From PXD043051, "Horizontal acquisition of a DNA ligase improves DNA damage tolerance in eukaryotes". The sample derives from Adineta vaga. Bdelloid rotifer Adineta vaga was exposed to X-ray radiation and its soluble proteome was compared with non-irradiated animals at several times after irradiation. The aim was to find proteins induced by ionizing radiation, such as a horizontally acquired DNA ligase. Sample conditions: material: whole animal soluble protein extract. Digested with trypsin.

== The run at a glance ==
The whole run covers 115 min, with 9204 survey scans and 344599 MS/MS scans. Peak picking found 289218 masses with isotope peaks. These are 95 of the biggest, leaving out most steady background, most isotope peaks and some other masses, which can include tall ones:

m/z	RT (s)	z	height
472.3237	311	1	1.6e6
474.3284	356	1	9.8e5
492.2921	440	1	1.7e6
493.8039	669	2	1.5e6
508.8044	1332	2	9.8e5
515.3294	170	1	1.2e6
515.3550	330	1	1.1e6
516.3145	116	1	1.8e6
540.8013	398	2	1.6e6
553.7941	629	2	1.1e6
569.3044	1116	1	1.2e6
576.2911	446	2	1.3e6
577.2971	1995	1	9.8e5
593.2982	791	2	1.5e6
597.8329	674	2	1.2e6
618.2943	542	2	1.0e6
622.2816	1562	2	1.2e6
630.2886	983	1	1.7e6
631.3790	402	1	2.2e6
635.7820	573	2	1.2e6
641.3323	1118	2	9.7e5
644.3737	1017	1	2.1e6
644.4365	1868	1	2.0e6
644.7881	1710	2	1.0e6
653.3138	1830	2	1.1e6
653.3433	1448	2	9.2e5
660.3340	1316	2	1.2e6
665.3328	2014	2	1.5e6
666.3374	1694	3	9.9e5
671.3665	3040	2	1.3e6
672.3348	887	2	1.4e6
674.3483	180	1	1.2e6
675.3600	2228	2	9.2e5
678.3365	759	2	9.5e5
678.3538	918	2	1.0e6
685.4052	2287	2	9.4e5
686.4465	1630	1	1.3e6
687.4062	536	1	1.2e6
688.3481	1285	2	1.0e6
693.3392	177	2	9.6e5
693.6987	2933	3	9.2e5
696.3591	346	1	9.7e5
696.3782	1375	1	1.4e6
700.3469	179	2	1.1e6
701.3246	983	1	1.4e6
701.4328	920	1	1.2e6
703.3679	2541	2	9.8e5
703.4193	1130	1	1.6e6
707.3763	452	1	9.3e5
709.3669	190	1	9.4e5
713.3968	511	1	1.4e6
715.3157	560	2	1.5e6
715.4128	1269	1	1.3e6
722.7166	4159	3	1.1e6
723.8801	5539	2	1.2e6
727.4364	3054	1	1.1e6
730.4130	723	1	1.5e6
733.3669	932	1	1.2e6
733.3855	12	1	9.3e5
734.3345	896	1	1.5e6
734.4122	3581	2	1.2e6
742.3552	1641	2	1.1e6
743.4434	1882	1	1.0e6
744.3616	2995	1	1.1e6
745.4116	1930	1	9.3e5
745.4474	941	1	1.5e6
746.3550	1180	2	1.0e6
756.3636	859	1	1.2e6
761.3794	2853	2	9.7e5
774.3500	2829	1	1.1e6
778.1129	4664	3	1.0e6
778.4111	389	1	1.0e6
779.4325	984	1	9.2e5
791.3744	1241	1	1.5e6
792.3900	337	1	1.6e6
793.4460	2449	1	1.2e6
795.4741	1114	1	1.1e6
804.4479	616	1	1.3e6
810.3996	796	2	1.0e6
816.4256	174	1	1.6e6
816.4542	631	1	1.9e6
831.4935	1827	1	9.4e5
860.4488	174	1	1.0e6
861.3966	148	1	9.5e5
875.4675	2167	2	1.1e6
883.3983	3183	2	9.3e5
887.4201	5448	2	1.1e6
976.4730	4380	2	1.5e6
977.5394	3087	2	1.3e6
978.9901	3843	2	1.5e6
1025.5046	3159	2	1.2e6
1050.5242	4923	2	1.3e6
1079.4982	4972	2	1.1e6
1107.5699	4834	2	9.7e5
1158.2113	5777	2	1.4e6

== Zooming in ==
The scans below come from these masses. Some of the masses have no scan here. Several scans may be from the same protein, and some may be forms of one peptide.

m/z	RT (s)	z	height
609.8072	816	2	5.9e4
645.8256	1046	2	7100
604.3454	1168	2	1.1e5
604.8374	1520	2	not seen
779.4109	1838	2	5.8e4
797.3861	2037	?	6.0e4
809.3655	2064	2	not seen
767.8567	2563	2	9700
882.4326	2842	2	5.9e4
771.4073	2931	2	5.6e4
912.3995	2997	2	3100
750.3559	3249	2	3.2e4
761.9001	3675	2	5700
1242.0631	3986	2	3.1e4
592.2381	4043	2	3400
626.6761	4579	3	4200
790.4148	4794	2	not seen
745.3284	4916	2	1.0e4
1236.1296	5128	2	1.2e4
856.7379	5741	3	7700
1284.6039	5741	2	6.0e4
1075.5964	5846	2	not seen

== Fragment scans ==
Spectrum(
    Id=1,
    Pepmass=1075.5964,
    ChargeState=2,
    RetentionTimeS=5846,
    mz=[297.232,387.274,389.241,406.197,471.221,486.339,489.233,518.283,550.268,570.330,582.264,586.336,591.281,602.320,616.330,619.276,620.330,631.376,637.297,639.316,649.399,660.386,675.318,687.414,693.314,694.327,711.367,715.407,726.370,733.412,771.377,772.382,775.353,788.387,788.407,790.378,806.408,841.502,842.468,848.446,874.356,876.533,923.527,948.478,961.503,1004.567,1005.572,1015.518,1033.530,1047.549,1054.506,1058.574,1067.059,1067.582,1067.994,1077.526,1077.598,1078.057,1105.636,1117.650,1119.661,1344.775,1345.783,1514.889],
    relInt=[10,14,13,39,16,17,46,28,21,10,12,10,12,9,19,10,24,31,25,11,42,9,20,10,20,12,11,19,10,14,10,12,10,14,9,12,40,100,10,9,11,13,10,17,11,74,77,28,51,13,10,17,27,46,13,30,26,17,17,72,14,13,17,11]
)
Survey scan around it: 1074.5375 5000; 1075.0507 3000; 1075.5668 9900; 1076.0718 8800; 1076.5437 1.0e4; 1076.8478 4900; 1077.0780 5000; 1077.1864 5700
Best candidate: LNHITKNDIETRLIEAGGR
Probability correct: 30%
Other possibilities: SSEEFLLNLIRIDFPSAAK (confidence 10%); SSEEFLNLLIRIDFPSAAK (confidence 5%)
Matched peaks (first sequence): 489.233 (y5), 602.320 (y6), 715.407 (y7), 1067.059 (p-NH3 2+)

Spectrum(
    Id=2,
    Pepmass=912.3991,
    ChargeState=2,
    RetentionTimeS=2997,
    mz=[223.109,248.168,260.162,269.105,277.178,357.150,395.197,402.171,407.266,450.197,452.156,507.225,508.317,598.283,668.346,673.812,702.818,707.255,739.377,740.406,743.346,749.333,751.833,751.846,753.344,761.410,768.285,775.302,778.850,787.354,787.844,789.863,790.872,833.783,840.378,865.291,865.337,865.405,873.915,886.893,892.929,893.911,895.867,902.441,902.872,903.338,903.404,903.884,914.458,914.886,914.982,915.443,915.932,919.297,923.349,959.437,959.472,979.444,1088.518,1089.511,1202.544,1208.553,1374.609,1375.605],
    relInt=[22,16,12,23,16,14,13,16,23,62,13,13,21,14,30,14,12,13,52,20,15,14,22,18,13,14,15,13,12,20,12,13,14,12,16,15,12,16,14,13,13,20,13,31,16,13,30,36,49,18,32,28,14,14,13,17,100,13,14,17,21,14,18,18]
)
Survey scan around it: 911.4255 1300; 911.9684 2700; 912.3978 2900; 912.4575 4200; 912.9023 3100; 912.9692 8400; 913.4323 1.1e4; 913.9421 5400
Best candidate: SYAQGDNEGYAC[Carbamidomethyl]TLFK
Probability correct: 99%
Matched peaks: 223.109 (a2), 407.266 (y3), 450.197 (b4), 507.225 (b5), 508.317 (y4), 668.346 (y5), 739.377 (y6), 751.833 (y13 2+), 778.850 (y14-NH3 2+), 787.354 (y14 2+), 865.337 (b8), 902.441 (y7), 903.404 (p-H2O 2+), 903.884 (p-NH3 2+), 959.472 (y8), 1088.518 (y9), 1202.544 (y10), 1374.609 (y12), 1375.605 (y12 13C)

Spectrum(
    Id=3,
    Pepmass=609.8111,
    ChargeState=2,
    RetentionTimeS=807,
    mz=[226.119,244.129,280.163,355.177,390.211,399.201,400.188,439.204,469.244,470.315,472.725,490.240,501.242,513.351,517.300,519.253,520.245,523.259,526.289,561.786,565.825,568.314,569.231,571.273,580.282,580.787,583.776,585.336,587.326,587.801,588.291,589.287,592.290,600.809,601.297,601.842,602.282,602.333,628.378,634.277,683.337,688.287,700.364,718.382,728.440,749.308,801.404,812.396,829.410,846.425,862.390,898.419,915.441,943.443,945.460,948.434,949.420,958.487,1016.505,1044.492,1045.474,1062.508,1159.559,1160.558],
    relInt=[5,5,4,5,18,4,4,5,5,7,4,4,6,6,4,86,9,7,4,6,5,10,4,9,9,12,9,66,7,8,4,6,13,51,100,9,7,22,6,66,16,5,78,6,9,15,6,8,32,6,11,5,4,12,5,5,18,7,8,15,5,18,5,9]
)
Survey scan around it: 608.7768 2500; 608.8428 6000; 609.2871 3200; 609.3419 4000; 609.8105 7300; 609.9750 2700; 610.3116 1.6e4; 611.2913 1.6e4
Best candidate: RLSIDDENTR
Probability correct: 99%
Matched peaks: 390.211 (y3), 470.315 (b4), 501.242 (y4-H2O), 519.253 (y4), 568.314 (b5-NH3), 585.336 (b5), 600.809 (p-H2O 2+), 601.297 (p-NH3 2+), 634.277 (y5), 683.337 (b6-NH3), 700.364 (b6), 749.308 (y6), 829.410 (b7), 862.390 (y7), 943.443 (b8), 949.420 (y8), 1016.505 (a9), 1044.492 (b9), 1045.474 (y9-NH3), 1062.508 (y9)

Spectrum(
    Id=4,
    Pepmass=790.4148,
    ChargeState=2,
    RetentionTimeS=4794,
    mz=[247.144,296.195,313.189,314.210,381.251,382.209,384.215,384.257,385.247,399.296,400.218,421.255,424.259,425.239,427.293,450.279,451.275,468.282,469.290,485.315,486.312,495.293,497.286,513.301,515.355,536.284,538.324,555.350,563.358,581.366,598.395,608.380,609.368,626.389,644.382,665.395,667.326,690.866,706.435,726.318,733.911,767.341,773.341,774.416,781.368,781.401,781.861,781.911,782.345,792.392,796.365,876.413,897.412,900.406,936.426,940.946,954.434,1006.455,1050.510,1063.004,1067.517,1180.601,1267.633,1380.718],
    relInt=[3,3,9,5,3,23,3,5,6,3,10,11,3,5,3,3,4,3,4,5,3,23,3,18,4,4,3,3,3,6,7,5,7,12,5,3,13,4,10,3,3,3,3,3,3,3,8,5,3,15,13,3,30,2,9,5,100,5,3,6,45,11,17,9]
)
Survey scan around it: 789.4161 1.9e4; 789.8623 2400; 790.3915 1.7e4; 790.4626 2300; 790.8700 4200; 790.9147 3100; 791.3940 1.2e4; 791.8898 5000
Best candidate: unidentified

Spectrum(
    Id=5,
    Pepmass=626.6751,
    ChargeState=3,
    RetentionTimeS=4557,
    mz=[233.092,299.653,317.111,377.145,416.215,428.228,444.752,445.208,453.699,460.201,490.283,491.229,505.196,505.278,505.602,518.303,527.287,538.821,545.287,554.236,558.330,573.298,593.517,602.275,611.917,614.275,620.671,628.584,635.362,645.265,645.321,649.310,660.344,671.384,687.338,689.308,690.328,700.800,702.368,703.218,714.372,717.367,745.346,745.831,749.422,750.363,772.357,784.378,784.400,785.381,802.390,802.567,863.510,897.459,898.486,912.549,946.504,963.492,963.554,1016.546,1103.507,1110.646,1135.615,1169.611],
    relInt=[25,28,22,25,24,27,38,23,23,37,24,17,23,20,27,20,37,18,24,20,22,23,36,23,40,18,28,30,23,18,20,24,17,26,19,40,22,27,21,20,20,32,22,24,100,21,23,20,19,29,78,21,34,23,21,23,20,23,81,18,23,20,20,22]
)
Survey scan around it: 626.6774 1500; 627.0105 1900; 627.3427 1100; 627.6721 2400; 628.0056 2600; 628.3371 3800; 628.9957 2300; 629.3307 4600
Best candidate: unknown

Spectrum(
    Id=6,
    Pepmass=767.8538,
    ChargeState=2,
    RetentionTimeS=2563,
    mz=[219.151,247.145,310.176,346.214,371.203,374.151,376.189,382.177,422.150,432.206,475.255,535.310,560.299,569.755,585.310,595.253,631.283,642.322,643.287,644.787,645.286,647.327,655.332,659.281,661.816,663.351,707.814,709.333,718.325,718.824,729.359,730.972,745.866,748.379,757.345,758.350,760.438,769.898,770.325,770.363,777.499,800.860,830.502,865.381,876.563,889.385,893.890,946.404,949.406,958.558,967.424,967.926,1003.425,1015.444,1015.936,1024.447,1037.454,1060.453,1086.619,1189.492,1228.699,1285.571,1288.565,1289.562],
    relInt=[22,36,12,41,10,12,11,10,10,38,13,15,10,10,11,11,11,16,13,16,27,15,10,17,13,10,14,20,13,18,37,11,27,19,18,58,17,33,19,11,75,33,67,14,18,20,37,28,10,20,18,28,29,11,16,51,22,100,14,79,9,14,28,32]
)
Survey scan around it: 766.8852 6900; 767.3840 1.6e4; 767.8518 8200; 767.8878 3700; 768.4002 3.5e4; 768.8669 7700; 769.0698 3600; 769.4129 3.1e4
Best candidate: VFVEGGGC[Carbamidomethyl]SGFQYK
Probability correct: 99%
Matched peaks: 219.151 (a2), 247.145 (b2), 310.176 (y2), 346.214 (b3), 376.189 (int. FVE), 475.255 (b4), 585.310 (y4), 595.253 (y11 2+), 642.322 (y5), 644.787 (y12 2+), 718.325 (y13 2+), 718.824 (y13 2+ 13C), 729.359 (y6), 889.385 (y7), 946.404 (y8), 1003.425 (y9), 1060.453 (y10), 1189.492 (y11), 1288.565 (y12), 1289.562 (y12 13C)

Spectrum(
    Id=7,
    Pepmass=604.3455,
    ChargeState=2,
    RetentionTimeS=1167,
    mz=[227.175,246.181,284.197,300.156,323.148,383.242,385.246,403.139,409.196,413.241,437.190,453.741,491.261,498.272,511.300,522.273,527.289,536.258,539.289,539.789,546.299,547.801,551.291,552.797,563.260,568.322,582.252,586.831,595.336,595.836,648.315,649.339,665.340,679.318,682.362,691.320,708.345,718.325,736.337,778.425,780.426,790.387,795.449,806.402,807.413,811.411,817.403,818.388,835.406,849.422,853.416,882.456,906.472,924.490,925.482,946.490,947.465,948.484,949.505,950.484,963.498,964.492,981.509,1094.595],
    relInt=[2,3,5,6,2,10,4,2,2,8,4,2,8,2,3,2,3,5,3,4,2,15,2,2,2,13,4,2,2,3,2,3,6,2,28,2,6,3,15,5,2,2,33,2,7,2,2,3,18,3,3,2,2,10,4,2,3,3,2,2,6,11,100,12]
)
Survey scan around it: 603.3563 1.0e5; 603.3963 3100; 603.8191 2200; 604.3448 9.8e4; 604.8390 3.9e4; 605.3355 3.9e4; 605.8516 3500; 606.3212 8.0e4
Best candidate: IIGELNGQHVK
Probability correct: 99%
Matched peaks: 227.175 (b2), 246.181 (y2), 284.197 (b3), 300.156 (int. IGE), 323.148 (int. GQH), 383.242 (y3), 385.246 (a4), 413.241 (b4), 437.190 (int. NGQH), 453.741 (y8-H2O 2+), 491.261 (y9 2+), 511.300 (y4), 539.289 (y10-NH3 2+), 539.789 (y10-NH3 2+ 13C), 547.801 (y10 2+), 551.291 (y5-NH3), 568.322 (y5), 595.336 (p-H2O 2+), 595.836 (p-NH3 2+), 665.340 (y6-NH3), 682.362 (y6), 778.425 (y7-NH3), 795.449 (y7), 906.472 (y8-H2O), 924.490 (y8), 963.498 (y9-H2O), 964.492 (y9-NH3), 981.509 (y9), 1094.595 (y10)

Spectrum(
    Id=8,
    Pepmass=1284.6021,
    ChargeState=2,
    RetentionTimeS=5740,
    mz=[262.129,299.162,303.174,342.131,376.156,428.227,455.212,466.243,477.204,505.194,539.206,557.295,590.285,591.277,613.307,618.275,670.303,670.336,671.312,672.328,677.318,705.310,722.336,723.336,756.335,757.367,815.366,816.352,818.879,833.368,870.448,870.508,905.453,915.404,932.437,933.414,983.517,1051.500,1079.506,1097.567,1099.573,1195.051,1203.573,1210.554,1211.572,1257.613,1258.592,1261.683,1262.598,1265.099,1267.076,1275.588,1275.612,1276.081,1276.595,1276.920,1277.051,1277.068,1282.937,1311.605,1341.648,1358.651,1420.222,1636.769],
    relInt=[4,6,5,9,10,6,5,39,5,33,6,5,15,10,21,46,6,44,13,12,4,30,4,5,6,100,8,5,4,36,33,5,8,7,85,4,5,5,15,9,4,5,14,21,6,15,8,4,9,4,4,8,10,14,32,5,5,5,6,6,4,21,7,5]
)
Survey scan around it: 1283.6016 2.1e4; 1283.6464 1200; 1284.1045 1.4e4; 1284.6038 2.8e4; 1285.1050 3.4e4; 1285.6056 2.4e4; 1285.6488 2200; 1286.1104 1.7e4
Best candidate: YPEDLSQVFM[Oxidation]TC[Carbamidomethyl]NLISGFFQR
Probability correct: 85%
Matched peaks: 303.174 (y2), 342.131 (int. PED), 455.212 (int. PEDL), 505.194 (b4), 590.285 (a5), 618.275 (b5), 670.303 (int. PEDLSQ), 677.318 (a6), 705.310 (b6), 818.879 (y13 2+), 833.368 (b7), 915.404 (b8-NH3), 932.437 (b8), 1079.506 (b9), 1275.588 (p-H2O 2+), 1276.081 (p-NH3 2+), 1636.769 (y13)

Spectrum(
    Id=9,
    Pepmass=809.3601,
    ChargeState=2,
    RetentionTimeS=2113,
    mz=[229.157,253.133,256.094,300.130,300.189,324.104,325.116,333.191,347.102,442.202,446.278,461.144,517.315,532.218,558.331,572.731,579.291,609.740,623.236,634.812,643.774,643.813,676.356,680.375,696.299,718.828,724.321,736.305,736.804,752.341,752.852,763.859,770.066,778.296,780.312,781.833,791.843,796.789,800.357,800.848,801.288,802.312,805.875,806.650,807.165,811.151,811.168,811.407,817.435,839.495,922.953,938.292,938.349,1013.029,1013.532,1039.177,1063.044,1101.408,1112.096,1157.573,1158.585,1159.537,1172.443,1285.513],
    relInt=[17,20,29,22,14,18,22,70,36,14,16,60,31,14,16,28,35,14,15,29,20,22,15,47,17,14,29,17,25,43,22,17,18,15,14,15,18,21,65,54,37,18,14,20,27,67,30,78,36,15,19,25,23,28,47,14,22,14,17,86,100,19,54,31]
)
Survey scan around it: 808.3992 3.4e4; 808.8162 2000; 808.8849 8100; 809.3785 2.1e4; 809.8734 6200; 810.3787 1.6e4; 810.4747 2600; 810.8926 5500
Best candidate: GGGC[Carbamidomethyl]EPDQHYALWK
Probability correct: 99%
Matched peaks: 333.191 (y2), 347.102 (int. GC[Carbamidomethyl]E), 446.278 (y3), 461.144 (b5), 517.315 (y4), 579.291 (y9 2+), 634.812 (y10-H2O 2+), 643.813 (y10 2+), 680.375 (y5), 736.305 (b13 2+), 736.804 (b13 2+ 13C), 752.341 (y12 2+), 800.357 (p-H2O 2+), 800.848 (p-NH3 2+), 801.288 (b8), 817.435 (y6), 938.349 (b9), 1101.408 (b10), 1157.573 (y9), 1158.585 (y9 13C), 1172.443 (b11), 1285.513 (b12)

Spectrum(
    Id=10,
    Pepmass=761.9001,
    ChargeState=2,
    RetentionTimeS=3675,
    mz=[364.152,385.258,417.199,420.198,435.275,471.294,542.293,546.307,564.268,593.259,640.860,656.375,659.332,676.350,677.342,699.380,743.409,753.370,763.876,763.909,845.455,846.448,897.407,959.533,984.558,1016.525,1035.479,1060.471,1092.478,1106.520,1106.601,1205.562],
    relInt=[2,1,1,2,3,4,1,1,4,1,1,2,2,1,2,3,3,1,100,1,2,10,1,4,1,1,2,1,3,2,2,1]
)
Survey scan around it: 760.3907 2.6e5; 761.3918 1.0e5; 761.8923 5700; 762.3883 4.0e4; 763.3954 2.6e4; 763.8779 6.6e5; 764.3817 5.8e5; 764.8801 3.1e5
Best candidate: LSSEFIFNNPNIK
Probability correct: 90%
Matched peaks: 417.199 (b4), 471.294 (y4), 564.268 (b5), 699.380 (y6), 846.448 (y7), 959.533 (y8), 1035.479 (b9-NH3), 1106.601 (y9)

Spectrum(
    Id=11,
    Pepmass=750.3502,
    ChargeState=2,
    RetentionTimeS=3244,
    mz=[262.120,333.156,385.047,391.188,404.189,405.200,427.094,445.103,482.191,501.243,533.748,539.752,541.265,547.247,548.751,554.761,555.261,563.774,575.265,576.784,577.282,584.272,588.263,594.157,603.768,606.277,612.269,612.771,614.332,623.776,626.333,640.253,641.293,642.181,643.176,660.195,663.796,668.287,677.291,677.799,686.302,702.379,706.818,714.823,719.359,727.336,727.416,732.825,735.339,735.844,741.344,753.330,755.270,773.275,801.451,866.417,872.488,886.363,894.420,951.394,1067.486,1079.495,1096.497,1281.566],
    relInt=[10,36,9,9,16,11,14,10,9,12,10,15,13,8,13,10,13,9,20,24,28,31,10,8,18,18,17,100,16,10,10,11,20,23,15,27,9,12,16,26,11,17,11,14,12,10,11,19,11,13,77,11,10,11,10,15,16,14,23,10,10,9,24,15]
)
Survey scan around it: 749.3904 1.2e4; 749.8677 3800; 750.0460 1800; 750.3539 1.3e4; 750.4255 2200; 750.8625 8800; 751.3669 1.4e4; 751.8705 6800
Best candidate: unidentified

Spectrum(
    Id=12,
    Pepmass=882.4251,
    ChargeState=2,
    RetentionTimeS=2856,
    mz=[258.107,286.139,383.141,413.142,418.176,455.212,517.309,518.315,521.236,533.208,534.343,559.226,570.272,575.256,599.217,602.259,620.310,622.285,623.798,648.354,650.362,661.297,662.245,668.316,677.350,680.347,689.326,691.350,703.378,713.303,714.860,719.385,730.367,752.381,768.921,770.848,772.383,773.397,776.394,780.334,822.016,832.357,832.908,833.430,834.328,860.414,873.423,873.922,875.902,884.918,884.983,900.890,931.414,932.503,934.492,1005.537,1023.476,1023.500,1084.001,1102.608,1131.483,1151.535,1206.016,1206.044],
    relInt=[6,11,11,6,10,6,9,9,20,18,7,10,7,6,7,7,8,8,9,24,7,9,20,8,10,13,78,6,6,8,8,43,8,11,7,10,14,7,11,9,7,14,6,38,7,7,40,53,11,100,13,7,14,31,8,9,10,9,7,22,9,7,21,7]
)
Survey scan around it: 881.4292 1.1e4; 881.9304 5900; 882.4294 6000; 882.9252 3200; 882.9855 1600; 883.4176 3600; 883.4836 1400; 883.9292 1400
Best candidate: C[Carbamidomethyl]KEDEGLVNAMLTQR
Probability correct: 99%
Matched peaks: 418.176 (b3), 517.309 (y4), 533.208 (b4), 648.354 (y5), 662.245 (b5), 719.385 (y6), 832.357 (b7), 833.430 (y7), 873.423 (p-H2O 2+), 873.922 (p-NH3 2+), 931.414 (b8), 932.503 (y8), 1102.608 (y10)

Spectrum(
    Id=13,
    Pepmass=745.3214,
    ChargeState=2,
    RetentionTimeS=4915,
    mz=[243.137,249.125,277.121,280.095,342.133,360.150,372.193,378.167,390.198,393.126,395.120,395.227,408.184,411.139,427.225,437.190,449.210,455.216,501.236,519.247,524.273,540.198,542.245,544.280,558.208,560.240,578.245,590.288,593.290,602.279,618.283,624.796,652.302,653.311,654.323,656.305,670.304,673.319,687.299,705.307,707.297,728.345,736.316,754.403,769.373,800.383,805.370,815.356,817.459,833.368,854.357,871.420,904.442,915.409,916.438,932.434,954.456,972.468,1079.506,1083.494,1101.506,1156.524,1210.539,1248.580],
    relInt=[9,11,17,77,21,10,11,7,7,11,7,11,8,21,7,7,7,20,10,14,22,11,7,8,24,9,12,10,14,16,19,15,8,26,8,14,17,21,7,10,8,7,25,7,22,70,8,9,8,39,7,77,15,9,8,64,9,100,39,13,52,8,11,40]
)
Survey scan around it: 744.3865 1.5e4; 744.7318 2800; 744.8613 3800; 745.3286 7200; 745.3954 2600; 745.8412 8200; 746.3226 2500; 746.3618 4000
Against scan 8, this peptide measures about 1078.56 Da lighter. Shared peaks include scan 8's b5, b6, b7, b8 and b9. Moved by the same mass: scan 8's y13 to 558.208 (y4 here).
Best candidate: YPEDLSQVFMTC[Carbamidomethyl]
Probability correct: 98%
Matched peaks: 280.095 (y2), 393.126 (y3-H2O), 411.139 (y3), 455.216 (int. PEDL), 540.198 (y4-H2O), 542.245 (int. PEDLS), 558.208 (y4), 618.283 (b5), 670.304 (int. PEDLSQ), 687.299 (b6-H2O), 705.307 (b6), 736.316 (p-H2O 2+), 805.370 (a7), 815.356 (b7-H2O), 833.368 (b7), 854.357 (y7-H2O), 904.442 (a8), 915.409 (b8-NH3), 932.434 (b8), 1079.506 (b9), 1210.539 (b10)

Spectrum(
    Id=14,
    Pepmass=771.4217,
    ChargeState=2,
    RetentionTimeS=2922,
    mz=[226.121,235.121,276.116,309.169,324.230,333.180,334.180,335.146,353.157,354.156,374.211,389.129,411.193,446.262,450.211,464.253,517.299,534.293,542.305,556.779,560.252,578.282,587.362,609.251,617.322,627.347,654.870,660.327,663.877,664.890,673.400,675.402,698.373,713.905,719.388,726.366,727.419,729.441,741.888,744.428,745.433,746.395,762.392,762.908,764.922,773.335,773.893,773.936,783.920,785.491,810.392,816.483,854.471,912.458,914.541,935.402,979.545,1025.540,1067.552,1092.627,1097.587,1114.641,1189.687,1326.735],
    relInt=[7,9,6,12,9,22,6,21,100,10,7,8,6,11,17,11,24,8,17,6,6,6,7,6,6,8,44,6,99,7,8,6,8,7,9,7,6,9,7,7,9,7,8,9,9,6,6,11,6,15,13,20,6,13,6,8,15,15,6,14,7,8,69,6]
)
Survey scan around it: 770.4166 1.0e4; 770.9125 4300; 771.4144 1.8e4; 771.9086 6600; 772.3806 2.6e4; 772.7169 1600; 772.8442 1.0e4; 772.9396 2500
Best candidate: SQHPLYSVIALGEK
Probability correct: 99%
Matched peaks: 235.121 (int. HP), 333.180 (y3), 335.146 (b3-H2O), 353.157 (b3), 374.211 (int. PLY), 446.262 (y4), 450.211 (b4), 517.299 (y5), 654.870 (y12-H2O 2+), 663.877 (y12 2+), 698.373 (b13 2+), 719.388 (y13-NH3 2+), 726.366 (b6), 729.441 (y7), 762.908 (p-NH3 2+), 816.483 (y8), 912.458 (b8), 979.545 (y9), 1025.540 (b9), 1092.627 (y10), 1189.687 (y11), 1326.735 (y12)

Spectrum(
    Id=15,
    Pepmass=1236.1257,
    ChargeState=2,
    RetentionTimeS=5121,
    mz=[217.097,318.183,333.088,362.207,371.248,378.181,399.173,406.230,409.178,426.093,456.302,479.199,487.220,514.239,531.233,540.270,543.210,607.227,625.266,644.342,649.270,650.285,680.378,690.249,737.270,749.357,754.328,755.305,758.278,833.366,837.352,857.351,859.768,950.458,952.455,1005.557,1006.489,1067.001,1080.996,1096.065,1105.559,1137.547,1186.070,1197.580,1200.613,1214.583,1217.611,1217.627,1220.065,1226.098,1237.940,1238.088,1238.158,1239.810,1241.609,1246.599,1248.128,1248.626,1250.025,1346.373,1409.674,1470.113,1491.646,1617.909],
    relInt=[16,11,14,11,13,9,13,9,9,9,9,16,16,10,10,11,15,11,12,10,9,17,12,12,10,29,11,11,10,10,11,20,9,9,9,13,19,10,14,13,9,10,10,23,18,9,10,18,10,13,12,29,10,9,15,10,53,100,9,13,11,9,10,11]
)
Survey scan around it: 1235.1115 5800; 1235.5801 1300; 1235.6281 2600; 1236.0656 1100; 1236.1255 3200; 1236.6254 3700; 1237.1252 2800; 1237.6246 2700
Best candidate: no reliable match

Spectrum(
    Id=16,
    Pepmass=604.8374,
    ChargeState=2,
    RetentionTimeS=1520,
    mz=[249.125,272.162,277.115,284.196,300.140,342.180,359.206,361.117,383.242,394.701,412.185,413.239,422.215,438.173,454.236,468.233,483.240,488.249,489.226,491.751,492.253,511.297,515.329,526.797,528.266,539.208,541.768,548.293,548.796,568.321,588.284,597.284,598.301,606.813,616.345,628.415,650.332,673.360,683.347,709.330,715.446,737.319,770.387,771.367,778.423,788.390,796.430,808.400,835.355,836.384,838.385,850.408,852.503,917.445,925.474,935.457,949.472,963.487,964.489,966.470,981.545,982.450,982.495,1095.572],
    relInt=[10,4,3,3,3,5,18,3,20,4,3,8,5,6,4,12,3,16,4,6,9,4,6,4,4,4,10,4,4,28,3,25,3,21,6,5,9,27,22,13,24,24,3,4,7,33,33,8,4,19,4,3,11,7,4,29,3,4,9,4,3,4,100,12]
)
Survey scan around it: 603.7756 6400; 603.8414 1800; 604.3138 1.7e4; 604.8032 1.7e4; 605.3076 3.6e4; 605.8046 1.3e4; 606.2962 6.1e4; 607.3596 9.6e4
Compared with scan 7, the neutral mass is about 0.98 Da heavier. The peaks in common include that scan's b3, b4, y3, y4 and y5. Shifted by that mass, divided by the ion's charge: that scan's y6 to 683.347, y7 to 796.430, y8 to 925.474, y9 to 982.495, y9 2+ to 491.751.
Best candidate: IIGELN[Deamidated]GQHVK
Probability correct: 99%
Matched peaks: 284.196 (b3), 342.180 (y6 2+), 383.242 (y3), 413.239 (b4), 422.215 (int. GQHV), 438.173 (int. N[Deamidated]GQH), 454.236 (y8-H2O 2+), 483.240 (y9-NH3 2+), 491.751 (y9 2+), 511.297 (y4), 548.293 (y10 2+), 548.796 (y10 2+ 13C), 568.321 (y5), 683.347 (y6), 796.430 (y7), 925.474 (y8), 963.487 (b9), 964.489 (y9-H2O), 982.495 (y9), 1095.572 (y10)

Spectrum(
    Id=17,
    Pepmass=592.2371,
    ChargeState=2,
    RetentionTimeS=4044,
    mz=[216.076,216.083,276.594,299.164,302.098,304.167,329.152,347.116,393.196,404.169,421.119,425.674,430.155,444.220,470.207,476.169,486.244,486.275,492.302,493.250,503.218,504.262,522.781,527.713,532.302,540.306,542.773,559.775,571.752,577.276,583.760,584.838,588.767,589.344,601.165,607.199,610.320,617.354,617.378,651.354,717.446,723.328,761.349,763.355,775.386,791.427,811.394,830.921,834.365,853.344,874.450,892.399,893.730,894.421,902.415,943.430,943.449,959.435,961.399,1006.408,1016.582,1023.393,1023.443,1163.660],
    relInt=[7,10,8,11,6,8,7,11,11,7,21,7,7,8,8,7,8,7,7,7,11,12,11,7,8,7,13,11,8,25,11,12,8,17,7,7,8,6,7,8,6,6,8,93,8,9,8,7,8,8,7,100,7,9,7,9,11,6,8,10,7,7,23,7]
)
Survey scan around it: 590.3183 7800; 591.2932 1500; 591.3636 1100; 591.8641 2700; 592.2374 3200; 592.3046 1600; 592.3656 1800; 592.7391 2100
Best candidate: unassigned

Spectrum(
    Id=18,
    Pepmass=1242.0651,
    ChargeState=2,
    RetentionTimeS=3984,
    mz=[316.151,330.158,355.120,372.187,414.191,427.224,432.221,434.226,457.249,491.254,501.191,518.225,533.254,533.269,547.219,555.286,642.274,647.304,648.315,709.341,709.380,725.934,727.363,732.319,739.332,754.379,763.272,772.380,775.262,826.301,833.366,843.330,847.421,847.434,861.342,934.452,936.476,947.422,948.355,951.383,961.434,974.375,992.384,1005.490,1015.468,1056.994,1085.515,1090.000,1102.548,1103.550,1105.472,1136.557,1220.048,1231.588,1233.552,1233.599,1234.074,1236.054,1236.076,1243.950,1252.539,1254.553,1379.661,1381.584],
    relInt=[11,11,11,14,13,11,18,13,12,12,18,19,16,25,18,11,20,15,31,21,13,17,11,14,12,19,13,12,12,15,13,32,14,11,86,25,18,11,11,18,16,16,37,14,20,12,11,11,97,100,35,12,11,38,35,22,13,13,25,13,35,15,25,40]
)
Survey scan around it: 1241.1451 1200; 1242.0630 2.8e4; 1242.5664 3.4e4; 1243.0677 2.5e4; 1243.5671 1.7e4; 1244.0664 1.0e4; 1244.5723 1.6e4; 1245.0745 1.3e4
Best candidate: AENGEC[Carbamidomethyl]TVMLFEPASTVNTGGE[Methyl]R
Probability correct: 80%
Other possibilities: AENGEC[Carbamidomethyl]TVMLFEPASTVNTGGER[Methyl] (confidence 5%)
Localization is not certain.
Matched peaks (first sequence): 355.120 (b4-NH3), 372.187 (int. VNTG), 432.221 (y4), 501.191 (b5), 533.269 (y5), 647.304 (y6), 843.330 (b8-H2O), 847.421 (y8), 861.342 (b8), 934.452 (y9), 974.375 (b9-H2O), 992.384 (b9), 1005.490 (y10), 1085.515 (y11-NH3), 1102.548 (y11), 1103.550 (y11 13C), 1105.472 (b10), 1231.588 (y12), 1233.552 (p-NH3 2+), 1252.539 (b11), 1381.584 (b12)

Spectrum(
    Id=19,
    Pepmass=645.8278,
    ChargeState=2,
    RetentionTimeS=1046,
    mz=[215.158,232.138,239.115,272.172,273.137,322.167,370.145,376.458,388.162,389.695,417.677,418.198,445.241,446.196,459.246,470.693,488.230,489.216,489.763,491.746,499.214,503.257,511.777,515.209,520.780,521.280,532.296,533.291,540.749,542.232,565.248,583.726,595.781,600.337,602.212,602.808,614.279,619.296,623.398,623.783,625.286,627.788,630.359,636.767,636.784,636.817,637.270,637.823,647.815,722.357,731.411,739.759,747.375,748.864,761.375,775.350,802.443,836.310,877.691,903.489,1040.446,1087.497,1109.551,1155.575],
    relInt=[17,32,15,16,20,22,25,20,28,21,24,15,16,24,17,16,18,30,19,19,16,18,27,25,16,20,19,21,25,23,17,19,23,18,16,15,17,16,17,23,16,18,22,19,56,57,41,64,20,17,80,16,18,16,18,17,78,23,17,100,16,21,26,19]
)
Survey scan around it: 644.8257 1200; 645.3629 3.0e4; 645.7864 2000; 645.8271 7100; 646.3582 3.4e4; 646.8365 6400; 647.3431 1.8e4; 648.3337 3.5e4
Best candidate: YSHTASVLNNGK
Probability correct: 75%
Matched peaks: 370.145 (b3-H2O), 388.162 (b3), 489.216 (b4), 511.777 (y10-H2O 2+), 520.780 (y10 2+), 521.280 (y10 2+ 13C), 542.232 (b5-H2O), 636.817 (p-H2O 2+), 731.411 (y7), 802.443 (y8), 903.489 (y9), 1109.551 (y11-H2O)

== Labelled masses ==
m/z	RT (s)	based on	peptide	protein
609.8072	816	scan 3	RLSIDDENTR	a variant or close relative of Elongation factor 1-gamma (A0A813VJE4)
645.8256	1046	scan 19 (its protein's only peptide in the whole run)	YSHTASVLNNGK (uncertain)	Beta-lactamase-related domain-containing protein (A0A813UFL1), if the peptide is right (rests on one peptide)
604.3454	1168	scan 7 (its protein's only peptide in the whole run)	IIGELNGQHVK	Cupin type-2 domain-containing protein (A0A815LA17) (rests on one peptide)
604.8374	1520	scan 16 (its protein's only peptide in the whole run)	IIGELN[Deamidated]GQHVK	Cupin type-2 domain-containing protein (A0A815LA17) (rests on one peptide)
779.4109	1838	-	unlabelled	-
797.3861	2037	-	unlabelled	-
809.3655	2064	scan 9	GGGC[Carbamidomethyl]EPDQHYALWK	Myotubularin phosphatase domain-containing protein (A0A813XYZ8)
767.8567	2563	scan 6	VFVEGGGC[Carbamidomethyl]SGFQYK	Iron-sulfur cluster assembly 1 homolog, mitochondrial (A0A814ANG0)
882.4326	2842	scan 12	C[Carbamidomethyl]KEDEGLVNAMLTQR	Myotubularin phosphatase domain-containing protein (A0A813XYZ8)
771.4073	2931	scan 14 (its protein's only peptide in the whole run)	SQHPLYSVIALGEK	Aminoglycoside N(3)-acetyltransferase (A0A815XAL4) (rests on one peptide)
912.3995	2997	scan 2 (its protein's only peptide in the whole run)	SYAQGDNEGYAC[Carbamidomethyl]TLFK	Ig-like domain-containing protein (A0A815ALT7) (rests on one peptide)
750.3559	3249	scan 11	unlabelled	-
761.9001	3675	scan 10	LSSEFIFNNPNIK	Iron-sulfur cluster assembly 1 homolog, mitochondrial (A0A814ANG0)
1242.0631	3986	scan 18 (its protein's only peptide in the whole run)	AENGEC[Carbamidomethyl]TVMLFEPASTVNTGGE[Methyl]R (site uncertain)	Cupin type-2 domain-containing protein (A0A815LA17) (rests on one peptide)
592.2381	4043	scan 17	unlabelled	-
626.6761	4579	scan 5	unlabelled	-
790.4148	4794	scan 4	unlabelled	-
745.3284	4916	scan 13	YPEDLSQVFMTC[Carbamidomethyl]	Elongation factor 1-gamma (A0A813VJE4)
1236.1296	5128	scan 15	unlabelled	-
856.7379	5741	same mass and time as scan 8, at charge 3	YPEDLSQVFM[Oxidation]TC[Carbamidomethyl]NLISGFFQR	Elongation factor 1-gamma (A0A813VJE4)
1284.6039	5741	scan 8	YPEDLSQVFM[Oxidation]TC[Carbamidomethyl]NLISGFFQR	Elongation factor 1-gamma (A0A813VJE4)
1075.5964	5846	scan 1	LNHITKNDIETRLIEAGGR (only a guess)	-

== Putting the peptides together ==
- Scans 3, 8 and 13: 3 peptides of Elongation factor 1-gamma (EDS130_LOCUS6974, A0A813VJE4, Adineta ricciae) or of its close relatives.
- Scans 6 and 10: 2 peptides of Iron-sulfur cluster assembly 1 homolog, mitochondrial (EDS130_LOCUS23966, A0A814ANG0, Adineta ricciae). These scans cover residues 55-68 and 236-248 of its 259 residues.
- Scans 7, 16 and 18: 2 peptides of Cupin type-2 domain-containing protein (EDS130_LOCUS36208, A0A815LA17, Adineta ricciae). These scans cover residues 27-37 and 96-118 of its 129 residues.
- Scans 9 and 12: 2 peptides of Myotubularin phosphatase domain-containing protein (BJG266_LOCUS6547, A0A813XYZ8, Adineta steineri). These scans cover residues 511-525 and 547-560 of its 857 residues.